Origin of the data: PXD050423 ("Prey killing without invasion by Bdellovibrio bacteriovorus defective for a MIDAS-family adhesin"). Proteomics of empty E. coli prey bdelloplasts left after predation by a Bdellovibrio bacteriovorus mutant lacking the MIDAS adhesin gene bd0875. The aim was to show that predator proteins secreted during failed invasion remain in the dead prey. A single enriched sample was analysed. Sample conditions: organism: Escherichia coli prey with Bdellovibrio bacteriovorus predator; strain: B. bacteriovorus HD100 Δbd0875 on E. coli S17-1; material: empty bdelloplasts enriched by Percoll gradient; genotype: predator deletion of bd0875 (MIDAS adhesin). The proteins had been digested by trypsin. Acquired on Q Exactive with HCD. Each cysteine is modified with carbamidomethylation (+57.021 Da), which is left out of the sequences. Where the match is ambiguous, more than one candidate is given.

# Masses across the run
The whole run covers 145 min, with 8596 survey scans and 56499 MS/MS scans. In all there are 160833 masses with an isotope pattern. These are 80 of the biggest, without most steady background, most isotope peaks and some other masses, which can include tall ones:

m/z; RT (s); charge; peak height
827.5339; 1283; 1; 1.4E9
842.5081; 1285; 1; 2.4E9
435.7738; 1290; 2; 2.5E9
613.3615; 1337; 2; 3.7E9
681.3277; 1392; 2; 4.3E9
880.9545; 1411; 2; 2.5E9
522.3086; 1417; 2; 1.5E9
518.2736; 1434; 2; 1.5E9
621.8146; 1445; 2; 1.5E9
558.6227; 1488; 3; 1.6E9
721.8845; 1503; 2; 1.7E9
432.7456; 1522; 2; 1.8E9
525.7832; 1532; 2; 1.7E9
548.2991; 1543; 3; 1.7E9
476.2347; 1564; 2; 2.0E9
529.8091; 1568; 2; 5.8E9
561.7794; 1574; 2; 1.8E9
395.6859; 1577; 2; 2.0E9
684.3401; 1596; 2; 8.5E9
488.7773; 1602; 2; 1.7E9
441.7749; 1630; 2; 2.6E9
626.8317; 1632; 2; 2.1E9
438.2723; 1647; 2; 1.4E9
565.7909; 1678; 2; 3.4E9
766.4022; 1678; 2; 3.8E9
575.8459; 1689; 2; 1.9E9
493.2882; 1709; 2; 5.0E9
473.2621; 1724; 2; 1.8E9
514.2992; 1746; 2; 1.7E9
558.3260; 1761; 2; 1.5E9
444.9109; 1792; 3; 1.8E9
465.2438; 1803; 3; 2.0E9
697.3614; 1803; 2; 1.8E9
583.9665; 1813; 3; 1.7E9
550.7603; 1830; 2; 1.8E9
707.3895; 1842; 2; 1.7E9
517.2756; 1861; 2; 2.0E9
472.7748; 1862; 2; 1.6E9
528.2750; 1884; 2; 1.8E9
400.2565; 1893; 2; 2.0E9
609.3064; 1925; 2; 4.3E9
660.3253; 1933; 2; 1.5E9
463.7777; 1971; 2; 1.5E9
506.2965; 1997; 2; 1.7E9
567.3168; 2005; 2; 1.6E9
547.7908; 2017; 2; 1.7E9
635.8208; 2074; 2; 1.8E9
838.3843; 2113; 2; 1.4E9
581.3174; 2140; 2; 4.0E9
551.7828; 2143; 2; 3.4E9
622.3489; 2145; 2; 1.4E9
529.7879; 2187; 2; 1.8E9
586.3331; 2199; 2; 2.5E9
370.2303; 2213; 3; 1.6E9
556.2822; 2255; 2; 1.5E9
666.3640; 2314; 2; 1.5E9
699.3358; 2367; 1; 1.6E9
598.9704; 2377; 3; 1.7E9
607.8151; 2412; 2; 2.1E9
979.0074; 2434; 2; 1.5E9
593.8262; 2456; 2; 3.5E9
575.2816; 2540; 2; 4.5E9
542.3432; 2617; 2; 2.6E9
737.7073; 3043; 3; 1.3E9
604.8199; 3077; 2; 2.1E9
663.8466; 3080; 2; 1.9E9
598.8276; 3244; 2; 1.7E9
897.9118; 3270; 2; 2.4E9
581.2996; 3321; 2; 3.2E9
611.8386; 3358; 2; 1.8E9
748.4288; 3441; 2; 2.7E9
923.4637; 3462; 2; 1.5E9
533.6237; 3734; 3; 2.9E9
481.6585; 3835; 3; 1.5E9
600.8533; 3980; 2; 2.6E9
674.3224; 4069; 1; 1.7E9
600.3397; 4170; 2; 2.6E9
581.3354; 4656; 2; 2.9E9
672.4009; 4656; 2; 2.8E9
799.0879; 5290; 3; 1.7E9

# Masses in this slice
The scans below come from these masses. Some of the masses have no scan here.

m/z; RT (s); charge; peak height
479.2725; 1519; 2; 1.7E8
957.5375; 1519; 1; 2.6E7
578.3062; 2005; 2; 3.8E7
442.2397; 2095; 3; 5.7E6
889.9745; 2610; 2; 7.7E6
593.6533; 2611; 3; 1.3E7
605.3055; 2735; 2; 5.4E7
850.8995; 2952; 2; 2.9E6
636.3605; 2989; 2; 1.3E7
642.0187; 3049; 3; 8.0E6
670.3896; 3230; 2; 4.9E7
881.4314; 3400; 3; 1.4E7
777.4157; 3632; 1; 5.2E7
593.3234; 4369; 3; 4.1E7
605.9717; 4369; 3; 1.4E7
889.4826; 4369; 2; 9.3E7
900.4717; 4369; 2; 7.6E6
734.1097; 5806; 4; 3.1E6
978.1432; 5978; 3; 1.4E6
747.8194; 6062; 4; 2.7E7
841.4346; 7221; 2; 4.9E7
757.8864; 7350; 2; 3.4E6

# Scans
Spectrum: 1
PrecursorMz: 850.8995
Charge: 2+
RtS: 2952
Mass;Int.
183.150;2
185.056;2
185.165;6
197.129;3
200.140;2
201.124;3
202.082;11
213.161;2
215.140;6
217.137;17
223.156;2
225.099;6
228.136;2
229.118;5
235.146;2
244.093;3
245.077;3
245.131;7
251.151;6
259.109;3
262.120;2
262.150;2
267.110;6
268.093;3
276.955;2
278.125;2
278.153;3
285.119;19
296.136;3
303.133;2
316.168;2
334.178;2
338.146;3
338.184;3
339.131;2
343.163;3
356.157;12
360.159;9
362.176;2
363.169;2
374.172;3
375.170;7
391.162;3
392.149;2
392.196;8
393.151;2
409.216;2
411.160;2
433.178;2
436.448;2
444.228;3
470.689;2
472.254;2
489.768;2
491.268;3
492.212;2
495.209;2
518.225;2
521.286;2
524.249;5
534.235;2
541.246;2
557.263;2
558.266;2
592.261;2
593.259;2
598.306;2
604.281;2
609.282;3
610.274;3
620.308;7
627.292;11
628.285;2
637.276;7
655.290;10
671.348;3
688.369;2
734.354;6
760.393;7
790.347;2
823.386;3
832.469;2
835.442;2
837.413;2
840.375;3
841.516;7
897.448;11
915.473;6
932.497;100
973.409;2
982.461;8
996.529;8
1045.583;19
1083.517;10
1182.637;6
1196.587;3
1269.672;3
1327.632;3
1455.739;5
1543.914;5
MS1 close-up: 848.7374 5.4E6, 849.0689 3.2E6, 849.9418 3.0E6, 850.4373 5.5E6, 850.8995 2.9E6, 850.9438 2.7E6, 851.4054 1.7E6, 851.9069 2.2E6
Leading candidate: NSTAMLTTFNEVNMK
Confidence: confident, 99%
Fragment matches:
285.119,b3-H2O
356.157,b4-H2O
202.082,b2
1083.517,y9
982.461,y8
392.196,y3
375.170,y3-NH3
620.308,y5
734.354,y6
1327.632,y11
343.163,int. NEV
391.162,int. FNE
1196.587,y10
278.153,y2
491.268,y4
374.172,b4
492.212,int. TFNE
363.169,int. TFN
185.056,b2-NH3
316.168,int. AML
303.133,b3

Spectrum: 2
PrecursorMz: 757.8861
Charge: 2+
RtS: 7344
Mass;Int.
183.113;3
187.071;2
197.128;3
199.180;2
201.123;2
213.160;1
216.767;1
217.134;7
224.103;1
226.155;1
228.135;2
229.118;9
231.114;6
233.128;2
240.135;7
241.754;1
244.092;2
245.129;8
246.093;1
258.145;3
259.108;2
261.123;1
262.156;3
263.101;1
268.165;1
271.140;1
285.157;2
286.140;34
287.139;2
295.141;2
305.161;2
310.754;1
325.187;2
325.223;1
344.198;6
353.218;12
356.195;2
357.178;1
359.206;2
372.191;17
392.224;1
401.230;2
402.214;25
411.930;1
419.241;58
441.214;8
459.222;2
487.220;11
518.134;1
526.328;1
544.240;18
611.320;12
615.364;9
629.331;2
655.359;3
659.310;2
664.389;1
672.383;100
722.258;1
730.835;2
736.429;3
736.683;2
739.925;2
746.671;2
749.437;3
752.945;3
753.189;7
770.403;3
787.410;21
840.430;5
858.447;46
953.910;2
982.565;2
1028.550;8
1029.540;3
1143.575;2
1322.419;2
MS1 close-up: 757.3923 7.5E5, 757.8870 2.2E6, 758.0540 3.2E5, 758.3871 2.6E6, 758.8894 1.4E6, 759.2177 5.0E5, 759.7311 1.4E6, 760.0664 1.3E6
Leading candidate: [-17.0265]-QFLDGIADGPVPFR
Confidence: confident, 99%
Fragment matches:
672.383,y6
419.241,y3
858.447,y8
286.140,int. LDG
402.214,y3-NH3
787.410,y7
544.240,b5
372.191,b3
487.220,b4
615.364,y5
229.118,int. LD
245.129,int. PF
1028.550,y10
217.134,int. PF-CO
231.114,a2
344.198,a3
840.430,y8-H2O
197.128,int. PV
655.359,y6-NH3
1143.575,y11
459.222,a4
259.108,b2
187.071,int. AD
201.123,int. LD-CO
305.161,y2-NH3
401.230,y3-H2O
244.092,int. ADG
357.178,int. DGIA

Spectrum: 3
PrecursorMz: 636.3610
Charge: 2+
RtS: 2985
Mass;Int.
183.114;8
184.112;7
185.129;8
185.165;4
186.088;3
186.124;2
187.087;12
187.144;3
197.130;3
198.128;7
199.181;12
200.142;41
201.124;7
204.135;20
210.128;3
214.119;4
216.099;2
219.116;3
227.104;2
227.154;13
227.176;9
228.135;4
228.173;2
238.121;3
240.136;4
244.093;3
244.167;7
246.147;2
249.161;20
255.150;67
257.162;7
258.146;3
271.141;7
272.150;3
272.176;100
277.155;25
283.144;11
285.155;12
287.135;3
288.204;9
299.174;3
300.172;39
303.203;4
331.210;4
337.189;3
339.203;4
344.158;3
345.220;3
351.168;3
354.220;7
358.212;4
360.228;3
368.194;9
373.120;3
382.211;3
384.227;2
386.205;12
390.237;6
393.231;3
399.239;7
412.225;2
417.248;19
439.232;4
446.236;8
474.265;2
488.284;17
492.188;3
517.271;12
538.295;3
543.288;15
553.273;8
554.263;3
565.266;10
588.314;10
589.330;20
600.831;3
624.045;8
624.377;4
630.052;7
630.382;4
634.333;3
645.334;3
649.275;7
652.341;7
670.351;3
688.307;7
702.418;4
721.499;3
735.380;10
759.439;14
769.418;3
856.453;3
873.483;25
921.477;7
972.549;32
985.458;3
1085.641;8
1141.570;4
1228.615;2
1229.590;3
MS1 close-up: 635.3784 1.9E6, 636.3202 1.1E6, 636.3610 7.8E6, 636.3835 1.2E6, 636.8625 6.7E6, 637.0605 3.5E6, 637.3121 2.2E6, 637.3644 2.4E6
Leading candidate: WLVNGLTAGGVKG
Confidence: confident, 99%
Fragment matches:
272.176,a2
300.172,b2
972.549,y11
873.483,y10
589.330,y7
204.135,y2
417.248,y5
488.284,y6
759.439,y9
386.205,int. NGLT
285.155,int. NGL
553.273,b5-NH3
1085.641,y12
271.141,int. VNG
399.239,b3
214.119,int. GGV
702.418,y8
303.203,y3
360.228,y4
856.453,y10-NH3
186.088,int. AGG
287.135,int. TAGG
186.124,y2-H2O
384.227,int. LVNG

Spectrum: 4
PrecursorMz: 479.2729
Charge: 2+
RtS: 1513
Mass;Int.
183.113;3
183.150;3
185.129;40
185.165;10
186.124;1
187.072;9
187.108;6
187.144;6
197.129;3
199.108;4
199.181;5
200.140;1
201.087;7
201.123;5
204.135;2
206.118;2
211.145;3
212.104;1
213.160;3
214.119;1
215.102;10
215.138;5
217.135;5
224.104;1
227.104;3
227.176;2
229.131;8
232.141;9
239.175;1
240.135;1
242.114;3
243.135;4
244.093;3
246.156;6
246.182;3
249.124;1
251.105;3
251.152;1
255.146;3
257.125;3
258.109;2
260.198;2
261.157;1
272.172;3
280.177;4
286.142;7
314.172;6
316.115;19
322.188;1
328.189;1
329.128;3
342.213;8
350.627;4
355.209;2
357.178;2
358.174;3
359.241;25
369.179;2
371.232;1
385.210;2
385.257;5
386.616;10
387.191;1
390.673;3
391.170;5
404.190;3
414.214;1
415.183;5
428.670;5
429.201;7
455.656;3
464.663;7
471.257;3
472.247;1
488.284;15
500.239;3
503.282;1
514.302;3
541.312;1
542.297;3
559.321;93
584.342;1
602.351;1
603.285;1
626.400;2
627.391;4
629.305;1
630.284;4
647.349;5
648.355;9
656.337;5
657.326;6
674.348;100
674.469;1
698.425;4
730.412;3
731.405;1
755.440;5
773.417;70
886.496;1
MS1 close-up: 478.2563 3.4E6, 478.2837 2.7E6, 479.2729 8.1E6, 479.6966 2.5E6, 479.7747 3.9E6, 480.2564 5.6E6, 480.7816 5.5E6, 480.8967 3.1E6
Leading candidate: ALVDAELAR
Confidence: confident, 99%
Fragment matches:
674.348,y6
559.321,y5
773.417,y7
185.129,b2
359.241,y3
316.115,int. DAE
488.284,y4
215.102,int. VD
185.165,int. LV-CO
187.072,int. DA
342.213,y3-NH3
229.131,y2-NH3
429.201,int. DAEL
201.087,int. AE
286.142,int. VDA
246.156,y2
657.326,y6-NH3
187.108,int. VD-CO
314.172,int. AEL
215.138,int. EL-CO
415.183,int. VDAE
656.337,y6-H2O
243.135,int. EL
471.257,y4-NH3
542.297,y5-NH3
213.160,int. LV
385.210,int. AELA
541.312,y5-H2O
328.189,int. LVD
886.496,y8

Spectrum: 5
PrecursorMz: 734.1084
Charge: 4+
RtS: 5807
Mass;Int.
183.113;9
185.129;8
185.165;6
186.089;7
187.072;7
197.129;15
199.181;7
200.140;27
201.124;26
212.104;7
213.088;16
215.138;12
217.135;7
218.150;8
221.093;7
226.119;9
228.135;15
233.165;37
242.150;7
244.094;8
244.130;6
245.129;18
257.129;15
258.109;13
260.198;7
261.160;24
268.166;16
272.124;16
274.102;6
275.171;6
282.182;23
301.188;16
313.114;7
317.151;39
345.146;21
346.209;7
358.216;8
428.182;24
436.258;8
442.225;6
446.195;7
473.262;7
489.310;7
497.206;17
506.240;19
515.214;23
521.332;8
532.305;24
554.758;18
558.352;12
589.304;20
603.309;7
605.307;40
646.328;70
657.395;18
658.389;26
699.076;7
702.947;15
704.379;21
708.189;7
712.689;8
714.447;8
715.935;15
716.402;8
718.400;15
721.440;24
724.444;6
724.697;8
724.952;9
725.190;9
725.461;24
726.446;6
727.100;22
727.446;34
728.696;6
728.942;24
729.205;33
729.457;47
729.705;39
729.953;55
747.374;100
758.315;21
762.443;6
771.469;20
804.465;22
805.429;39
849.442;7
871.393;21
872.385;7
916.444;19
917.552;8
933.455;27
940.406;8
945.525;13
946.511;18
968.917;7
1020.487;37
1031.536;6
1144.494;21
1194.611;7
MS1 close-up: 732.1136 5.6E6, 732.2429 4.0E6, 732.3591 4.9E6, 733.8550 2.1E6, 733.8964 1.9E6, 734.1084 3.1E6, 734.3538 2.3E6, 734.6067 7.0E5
Leading candidate: GAEHTFDISADLQELAN[+0.9840]TNVTVVCAGAK with an M+1 precursor
Confidence: possible, 40%
Could also be: GAEHTFDISADLQELANTN[+0.9840]VTVVCAGAK with an M+1 precursor (unlikely, 25%); GAEHTFDISADLQELANTNVTVVCAGAK with an M+2 precursor (unlikely, 15%); GAEHTFDISADLQ[+0.9840]ELANTNVTVVCAGAK with an M+1 precursor (unlikely, 10%)
The 1 Da shift has two readings: isotope or deamidation.
Fragment matches under the best match:
605.307,y6
805.429,y8
200.140,y2-H2O
201.124,y2-NH3
871.393,b8
758.315,b7
704.379,y7
1144.494,b11
506.240,y5
258.109,b3
218.150,y2
940.406,b9-H2O
346.209,y4
275.171,y3

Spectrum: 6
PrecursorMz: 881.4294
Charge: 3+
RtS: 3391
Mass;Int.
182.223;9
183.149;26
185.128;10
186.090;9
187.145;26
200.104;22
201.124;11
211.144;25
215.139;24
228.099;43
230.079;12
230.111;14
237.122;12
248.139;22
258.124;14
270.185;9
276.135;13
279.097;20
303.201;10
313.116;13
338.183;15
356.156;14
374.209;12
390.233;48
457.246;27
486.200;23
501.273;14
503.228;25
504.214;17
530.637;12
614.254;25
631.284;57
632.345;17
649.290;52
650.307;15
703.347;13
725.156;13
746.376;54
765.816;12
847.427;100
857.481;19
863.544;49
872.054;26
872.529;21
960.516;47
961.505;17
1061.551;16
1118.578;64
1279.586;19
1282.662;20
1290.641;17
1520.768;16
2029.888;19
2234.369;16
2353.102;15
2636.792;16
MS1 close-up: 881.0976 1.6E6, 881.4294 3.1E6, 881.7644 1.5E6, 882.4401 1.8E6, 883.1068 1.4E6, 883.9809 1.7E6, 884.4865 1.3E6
Leading candidate: QFSGTQPLYTLDGDGTLTNNQSGVK with an M+1 precursor
Confidence: probable, 90%
Fragment matches:
847.427,y8
1118.578,y11
631.284,b6-H2O
746.376,y7
649.290,b6
390.233,y4
960.516,y9
187.145,int. TL-CO
183.149,int. PL-CO
503.228,b5-H2O
211.144,int. PL
215.139,int. TL
248.139,a2
1290.641,y13
632.345,y6
504.214,b5-NH3
1061.551,y10
501.273,y5-NH3
258.124,b2-H2O
230.111,int. TQ
276.135,b2
374.209,int. PLY
303.201,y3

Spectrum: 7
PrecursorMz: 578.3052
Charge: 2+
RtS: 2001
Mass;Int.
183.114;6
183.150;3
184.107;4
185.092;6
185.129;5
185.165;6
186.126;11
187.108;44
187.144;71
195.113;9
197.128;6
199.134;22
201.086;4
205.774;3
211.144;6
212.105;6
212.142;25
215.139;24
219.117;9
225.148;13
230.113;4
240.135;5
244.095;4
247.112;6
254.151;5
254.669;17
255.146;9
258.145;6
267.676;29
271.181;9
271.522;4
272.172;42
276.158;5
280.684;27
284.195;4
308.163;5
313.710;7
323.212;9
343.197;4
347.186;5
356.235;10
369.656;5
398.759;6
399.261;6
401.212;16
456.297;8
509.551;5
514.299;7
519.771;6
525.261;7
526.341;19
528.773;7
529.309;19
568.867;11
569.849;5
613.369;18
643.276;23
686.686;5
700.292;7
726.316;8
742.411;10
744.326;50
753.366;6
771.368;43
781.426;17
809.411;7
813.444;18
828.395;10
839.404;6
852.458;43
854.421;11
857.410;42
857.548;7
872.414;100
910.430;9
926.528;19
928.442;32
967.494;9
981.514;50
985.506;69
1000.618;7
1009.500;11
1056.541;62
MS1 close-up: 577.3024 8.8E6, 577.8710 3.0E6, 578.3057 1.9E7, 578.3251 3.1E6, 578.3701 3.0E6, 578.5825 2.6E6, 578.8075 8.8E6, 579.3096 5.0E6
Leading candidate: no reliable match

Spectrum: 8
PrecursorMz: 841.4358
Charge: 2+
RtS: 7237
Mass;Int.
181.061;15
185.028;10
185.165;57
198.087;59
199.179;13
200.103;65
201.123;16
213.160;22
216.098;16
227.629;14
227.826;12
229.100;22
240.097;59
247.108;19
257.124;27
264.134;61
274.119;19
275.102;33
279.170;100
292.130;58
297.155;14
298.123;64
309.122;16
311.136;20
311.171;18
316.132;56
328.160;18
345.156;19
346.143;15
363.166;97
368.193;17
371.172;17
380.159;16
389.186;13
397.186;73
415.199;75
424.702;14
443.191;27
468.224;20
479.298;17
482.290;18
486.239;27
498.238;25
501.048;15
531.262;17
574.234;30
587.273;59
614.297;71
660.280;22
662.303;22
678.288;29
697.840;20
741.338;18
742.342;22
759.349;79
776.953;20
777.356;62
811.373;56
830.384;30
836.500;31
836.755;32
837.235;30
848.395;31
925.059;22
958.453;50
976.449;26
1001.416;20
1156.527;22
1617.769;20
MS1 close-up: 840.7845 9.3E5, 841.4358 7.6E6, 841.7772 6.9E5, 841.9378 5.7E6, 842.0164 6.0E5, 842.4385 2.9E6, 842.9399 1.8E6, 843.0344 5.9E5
Leading candidate: QYAPMSVAQQSLVLF
Confidence: confident, 99%
Fragment matches:
279.170,y2
363.166,b3
759.349,b7-H2O
415.199,int. PMSV
614.297,int. PMSVAQ
298.123,int. PMS-H2O
777.356,b7
264.134,a2
292.130,b2
316.132,int. PMS
958.453,b9-H2O
275.102,b2-NH3
848.395,b8
830.384,b8-H2O
574.234,b5-NH3
678.288,b6
443.191,b4-NH3
486.239,int. PMSVA
976.449,b9
660.280,b6-H2O
345.156,b3-H2O
274.119,b2-H2O
328.160,int. AQQ
346.143,b3-NH3
389.186,int. MSVA

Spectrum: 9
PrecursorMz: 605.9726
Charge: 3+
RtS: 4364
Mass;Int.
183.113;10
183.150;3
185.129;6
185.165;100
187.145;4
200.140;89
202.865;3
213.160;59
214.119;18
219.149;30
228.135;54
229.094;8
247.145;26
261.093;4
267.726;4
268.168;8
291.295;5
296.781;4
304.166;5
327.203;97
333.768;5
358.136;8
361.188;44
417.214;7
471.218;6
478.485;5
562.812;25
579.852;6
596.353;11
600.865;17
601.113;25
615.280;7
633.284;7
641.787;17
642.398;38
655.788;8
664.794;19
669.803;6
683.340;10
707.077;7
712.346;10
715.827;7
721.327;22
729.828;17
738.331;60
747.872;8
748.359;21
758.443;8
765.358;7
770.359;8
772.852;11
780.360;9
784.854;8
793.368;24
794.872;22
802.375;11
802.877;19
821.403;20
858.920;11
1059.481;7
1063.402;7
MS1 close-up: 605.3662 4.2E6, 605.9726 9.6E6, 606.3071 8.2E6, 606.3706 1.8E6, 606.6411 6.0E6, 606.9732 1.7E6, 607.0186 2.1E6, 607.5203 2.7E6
Leading candidate: no confident match

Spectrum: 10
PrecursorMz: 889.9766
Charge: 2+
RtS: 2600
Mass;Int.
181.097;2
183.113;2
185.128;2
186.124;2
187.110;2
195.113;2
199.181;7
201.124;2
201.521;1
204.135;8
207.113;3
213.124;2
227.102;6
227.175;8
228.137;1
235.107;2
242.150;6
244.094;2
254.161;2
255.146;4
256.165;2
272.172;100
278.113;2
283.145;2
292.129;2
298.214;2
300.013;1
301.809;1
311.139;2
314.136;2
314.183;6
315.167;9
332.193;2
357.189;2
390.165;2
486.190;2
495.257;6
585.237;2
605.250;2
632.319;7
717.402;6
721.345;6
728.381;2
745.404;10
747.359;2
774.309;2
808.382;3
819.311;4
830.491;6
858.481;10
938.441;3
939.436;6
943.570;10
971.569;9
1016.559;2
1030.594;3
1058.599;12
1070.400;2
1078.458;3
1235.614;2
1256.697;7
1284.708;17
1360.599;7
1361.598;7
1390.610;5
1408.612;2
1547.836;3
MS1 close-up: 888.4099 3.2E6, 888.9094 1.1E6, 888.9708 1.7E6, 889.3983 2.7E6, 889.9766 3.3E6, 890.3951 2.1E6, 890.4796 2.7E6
Leading candidate: RAEFQIIISPEYQGK
Confidence: confident, 99%
Fragment matches:
1284.708,b11
1058.599,b9
745.404,b6
943.570,a8
858.481,b7
315.167,y3-NH3
971.569,b8
204.135,y2
1256.697,a11
632.319,b5
830.491,a7
314.183,y3-H2O
721.345,y6
495.257,y4
717.402,a6
808.382,y7
728.381,b6-NH3
390.165,int. PEY
332.193,y3
1016.559,y9-H2O
187.110,y2-NH3
357.189,b3
314.136,int. SPE
186.124,y2-H2O

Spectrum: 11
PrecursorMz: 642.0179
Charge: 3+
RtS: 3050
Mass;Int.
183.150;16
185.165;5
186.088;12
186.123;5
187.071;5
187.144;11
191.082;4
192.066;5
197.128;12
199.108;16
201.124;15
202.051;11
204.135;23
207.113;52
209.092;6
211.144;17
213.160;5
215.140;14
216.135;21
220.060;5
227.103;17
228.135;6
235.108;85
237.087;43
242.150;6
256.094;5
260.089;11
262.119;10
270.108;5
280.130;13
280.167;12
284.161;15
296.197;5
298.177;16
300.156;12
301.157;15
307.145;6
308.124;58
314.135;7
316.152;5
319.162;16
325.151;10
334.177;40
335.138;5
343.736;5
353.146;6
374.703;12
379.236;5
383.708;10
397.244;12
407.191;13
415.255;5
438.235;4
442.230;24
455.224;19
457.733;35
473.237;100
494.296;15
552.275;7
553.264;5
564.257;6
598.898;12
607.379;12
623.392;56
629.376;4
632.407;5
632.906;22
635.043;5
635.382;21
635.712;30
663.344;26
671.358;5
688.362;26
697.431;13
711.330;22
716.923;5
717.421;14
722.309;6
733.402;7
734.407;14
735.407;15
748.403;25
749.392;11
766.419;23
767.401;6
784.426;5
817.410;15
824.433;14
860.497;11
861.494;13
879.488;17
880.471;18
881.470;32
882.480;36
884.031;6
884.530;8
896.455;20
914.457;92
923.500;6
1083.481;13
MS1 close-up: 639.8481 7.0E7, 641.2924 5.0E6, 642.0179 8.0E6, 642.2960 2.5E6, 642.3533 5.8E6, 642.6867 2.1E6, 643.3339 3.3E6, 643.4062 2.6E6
Leading candidate: QGSPLSLTLIPESKPGN[+0.9840]GK
Confidence: probable, 90%
Fragment matches:
473.237,y5
914.457,y9
457.733,y9 2+
688.362,y7
442.230,int. PESK
766.419,b8-H2O
204.135,y2
896.455,y9-H2O
880.471,b9-NH3
879.488,b9-H2O
298.177,int. SPL
319.162,y3
817.410,y8
280.167,int. SPL-H2O
186.088,b2
314.135,int. PES
552.275,b6-H2O
353.146,b4-NH3
767.401,b8-NH3
256.094,b3-NH3
553.264,b6-NH3
186.123,y2-H2O
415.255,int. LSLT
784.426,b8
270.108,int. PGN[+0.9840]

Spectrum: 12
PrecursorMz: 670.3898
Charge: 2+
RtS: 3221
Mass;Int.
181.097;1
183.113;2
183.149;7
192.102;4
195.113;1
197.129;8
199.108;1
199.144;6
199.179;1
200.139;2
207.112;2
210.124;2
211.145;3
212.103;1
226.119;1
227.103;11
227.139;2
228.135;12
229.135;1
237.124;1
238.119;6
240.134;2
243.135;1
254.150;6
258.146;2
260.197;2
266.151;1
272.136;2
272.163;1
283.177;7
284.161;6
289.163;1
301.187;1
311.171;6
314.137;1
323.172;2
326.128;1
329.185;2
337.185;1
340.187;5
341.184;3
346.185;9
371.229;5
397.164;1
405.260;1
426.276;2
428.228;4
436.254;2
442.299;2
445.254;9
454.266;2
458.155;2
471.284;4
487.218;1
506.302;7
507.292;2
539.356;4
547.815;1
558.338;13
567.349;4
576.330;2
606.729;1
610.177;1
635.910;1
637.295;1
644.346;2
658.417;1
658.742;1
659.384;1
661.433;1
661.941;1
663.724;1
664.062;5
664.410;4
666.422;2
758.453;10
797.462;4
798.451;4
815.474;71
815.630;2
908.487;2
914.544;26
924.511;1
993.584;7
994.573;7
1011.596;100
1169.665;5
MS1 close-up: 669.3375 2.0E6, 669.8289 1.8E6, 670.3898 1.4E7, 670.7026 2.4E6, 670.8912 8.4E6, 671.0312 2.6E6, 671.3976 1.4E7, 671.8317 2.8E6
Leading candidate: GLGTPVGSLLVGNR
Confidence: confident, 99%
Fragment matches:
1011.596,y10
815.474,y8
914.544,y9
558.338,y5
228.135,b3
758.453,y7
346.185,y3
445.254,y4
197.129,int. PV
993.584,y10-H2O
506.302,y10 2+
994.573,y10-NH3
254.150,int. PVG
311.171,b4-H2O
1169.665,y12
371.229,int. GSLL
798.451,y8-NH3
567.349,int. PVGSLL
428.228,y4-NH3
797.462,y8-H2O
341.184,int. PVGS
507.292,b6-H2O
329.185,b4
200.139,a3
240.134,int. GSL-H2O
454.266,int. PVGSL
210.124,b3-H2O
272.136,y2-NH3
576.330,y12-H2O 2+
258.146,int. GSL
199.108,int. TP
181.097,int. TP-H2O
272.163,int. LGT
289.163,y2
301.187,a4

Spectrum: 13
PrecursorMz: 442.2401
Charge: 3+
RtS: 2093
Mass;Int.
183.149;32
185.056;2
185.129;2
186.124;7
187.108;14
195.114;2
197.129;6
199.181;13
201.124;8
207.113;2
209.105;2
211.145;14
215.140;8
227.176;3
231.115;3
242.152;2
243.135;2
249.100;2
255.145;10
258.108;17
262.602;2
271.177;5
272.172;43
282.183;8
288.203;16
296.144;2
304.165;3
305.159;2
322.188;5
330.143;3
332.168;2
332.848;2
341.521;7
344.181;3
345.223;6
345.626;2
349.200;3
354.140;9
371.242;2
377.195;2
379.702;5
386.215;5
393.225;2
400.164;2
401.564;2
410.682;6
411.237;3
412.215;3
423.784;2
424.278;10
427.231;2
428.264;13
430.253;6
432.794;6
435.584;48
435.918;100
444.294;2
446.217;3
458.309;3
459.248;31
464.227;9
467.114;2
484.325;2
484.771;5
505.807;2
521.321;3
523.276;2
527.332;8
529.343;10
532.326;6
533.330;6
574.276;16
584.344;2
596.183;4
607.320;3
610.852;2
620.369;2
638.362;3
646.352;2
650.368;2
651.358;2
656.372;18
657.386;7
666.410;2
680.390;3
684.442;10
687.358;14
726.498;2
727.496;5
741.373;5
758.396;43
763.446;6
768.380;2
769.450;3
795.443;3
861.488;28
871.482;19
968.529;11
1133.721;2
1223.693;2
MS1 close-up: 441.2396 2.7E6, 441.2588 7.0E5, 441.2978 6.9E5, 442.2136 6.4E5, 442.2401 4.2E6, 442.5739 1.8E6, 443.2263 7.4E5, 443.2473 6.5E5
Leading candidate: AADVPLAIDHFR
Confidence: confident, 99%
Fragment matches:
758.396,y6
459.248,y3
871.482,y7
258.108,b3
574.276,y4
687.358,y5
968.529,y8
282.183,int. PLA
484.771,y8 2+
379.702,y6 2+
741.373,y6-NH3
322.188,y2
344.181,y5 2+
305.159,y2-NH3
400.164,int. DHF

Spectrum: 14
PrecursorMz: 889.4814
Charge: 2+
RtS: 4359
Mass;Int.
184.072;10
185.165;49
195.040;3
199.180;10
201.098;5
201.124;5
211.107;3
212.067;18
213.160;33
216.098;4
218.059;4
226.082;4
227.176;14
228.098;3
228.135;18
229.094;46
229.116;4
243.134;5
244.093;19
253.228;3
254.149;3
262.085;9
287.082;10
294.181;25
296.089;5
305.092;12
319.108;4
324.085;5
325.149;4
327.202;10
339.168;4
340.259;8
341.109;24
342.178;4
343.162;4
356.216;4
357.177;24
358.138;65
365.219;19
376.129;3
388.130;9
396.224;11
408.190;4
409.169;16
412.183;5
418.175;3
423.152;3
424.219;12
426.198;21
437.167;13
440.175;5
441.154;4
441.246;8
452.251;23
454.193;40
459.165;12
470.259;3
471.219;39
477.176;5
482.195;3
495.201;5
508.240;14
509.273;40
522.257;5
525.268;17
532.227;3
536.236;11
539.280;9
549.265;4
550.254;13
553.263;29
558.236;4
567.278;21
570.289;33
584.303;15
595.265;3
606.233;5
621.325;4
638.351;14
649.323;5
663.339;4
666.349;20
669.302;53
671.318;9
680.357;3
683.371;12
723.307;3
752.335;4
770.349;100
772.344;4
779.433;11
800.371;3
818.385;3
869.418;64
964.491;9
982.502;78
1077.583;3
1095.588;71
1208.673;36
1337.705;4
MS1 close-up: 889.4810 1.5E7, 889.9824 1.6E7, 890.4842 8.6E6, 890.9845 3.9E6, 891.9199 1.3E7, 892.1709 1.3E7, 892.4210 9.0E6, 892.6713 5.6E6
Leading candidate: VLNNEIILVTCGSAFK
Confidence: confident, 99%
Fragment matches:
770.349,y7
982.502,y9
1095.588,y10
358.138,int. NNE
869.418,y8
669.302,y6
185.165,a2
229.094,int. NN
509.273,y5
471.219,int. LNNE
1208.673,y11
570.289,b5
213.160,b2
553.263,b5-NH3
294.181,y2
357.177,int. NEI
452.251,y4
666.349,b6-NH3
365.219,y3
244.093,int. NE
228.135,int. LN
227.176,int. II
305.092,int. CGS
683.371,b6
424.219,b4-NH3
779.433,b7-NH3
199.180,int. II-CO
327.202,b3
287.082,int. CGS-H2O
262.085,int. TC
964.491,y9-H2O
340.259,int. IIL
441.246,b4
201.098,int. NN-CO
243.134,int. EI
201.124,int. VT
226.082,int. NE-H2O
1337.705,y12
752.335,y7-H2O
216.098,int. GSA
319.108,int. TCG
339.168,int. NEI-H2O
342.178,int. LNN
218.059,int. CG
356.216,int. EII
470.259,int. NEII
418.175,int. VTCG
1077.583,y10-H2O
376.129,int. CGSA

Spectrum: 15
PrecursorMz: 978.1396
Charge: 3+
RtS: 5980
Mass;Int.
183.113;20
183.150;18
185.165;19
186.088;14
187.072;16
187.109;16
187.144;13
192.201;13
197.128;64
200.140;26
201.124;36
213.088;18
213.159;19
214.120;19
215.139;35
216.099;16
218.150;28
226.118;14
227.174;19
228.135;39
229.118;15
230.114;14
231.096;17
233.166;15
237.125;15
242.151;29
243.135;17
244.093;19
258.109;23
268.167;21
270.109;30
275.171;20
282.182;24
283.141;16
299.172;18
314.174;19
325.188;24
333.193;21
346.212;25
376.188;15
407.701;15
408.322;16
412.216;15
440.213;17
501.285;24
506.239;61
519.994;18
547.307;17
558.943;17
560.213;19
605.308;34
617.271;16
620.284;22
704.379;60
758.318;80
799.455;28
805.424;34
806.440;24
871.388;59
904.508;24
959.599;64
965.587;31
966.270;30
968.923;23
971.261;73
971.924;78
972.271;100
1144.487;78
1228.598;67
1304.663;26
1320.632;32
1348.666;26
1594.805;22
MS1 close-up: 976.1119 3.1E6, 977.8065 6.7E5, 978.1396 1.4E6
Leading candidate: GAEHTFDISADLQ[+0.9840]ELANTNVTVVCAGAK
Confidence: possible, 55%
Could also be: GAEHTFDISADLQELANTNVTVVCAGAK with an M+1 precursor (unlikely, 20%); GAEHTFDISADLQELANTN[+0.9840]VTVVCAGAK (unlikely, 10%); GAEHTFDISADLQELAN[+0.9840]TNVTVVCAGAK (unlikely, 5%)
The 1 Da shift has two readings: isotope or deamidation.
Fragment matches under the best match:
758.318,b7
1144.487,b11
506.239,y5
704.379,y7
871.388,b8
201.124,y2-NH3
605.308,y6
805.424,y8
1320.632,b25-H2O 2+
218.150,y2
200.140,y2-H2O
1304.663,y13
346.212,y4
904.508,y9
258.109,b3
620.284,b12-H2O 2+
275.171,y3
314.174,int. ELA
299.172,int. LAN
376.188,int. FDI
230.114,a3

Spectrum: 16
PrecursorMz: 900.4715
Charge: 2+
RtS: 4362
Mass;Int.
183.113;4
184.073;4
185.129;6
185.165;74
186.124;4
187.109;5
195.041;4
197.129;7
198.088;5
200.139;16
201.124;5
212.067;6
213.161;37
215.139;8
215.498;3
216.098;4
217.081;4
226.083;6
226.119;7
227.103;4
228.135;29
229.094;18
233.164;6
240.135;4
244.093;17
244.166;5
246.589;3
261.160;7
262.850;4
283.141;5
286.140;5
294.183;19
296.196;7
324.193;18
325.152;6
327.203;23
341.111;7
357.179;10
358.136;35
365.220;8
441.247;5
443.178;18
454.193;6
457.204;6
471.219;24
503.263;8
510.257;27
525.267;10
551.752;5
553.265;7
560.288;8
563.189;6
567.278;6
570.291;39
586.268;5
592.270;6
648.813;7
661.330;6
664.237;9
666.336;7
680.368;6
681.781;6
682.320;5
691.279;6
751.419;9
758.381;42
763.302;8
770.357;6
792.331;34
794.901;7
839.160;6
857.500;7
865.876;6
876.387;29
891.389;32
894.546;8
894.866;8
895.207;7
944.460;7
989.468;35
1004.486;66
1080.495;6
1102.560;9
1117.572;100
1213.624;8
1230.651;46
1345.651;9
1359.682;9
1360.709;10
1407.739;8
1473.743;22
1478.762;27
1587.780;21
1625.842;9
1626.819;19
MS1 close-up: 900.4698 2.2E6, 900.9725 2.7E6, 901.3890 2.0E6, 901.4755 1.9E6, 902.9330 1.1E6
Leading candidate: unassigned

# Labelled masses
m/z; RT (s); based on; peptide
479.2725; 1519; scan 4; ALVDAELAR
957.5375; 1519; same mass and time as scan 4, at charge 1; ALVDAELAR
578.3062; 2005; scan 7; no label
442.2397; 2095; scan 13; AADVPLAIDHFR
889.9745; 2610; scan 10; RAEFQIIISPEYQGK
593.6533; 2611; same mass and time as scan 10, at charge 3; RAEFQIIISPEYQGK
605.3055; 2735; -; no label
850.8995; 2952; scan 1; NSTAMLTTFNEVNMK
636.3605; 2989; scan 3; WLVNGLTAGGVKG
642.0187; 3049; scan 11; QGSPLSLTLIPESKPGN[+0.9840]GK
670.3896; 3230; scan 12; GLGTPVGSLLVGNR
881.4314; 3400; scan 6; QFSGTQPLYTLDGDGTLTNNQSGVK with an M+1 precursor
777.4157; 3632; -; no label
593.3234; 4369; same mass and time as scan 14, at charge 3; VLNNEIILVTCGSAFK
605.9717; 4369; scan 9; no label
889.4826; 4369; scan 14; VLNNEIILVTCGSAFK
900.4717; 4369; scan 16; no label
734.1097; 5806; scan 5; GAEHTFDISADLQELAN[+0.9840]TNVTVVCAGAK with an M+1 precursor (uncertain)
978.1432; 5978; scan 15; GAEHTFDISADLQ[+0.9840]ELANTNVTVVCAGAK (uncertain)
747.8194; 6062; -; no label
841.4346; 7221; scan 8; QYAPMSVAQQSLVLF
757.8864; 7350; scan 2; [-17.0265]-QFLDGIADGPVPFR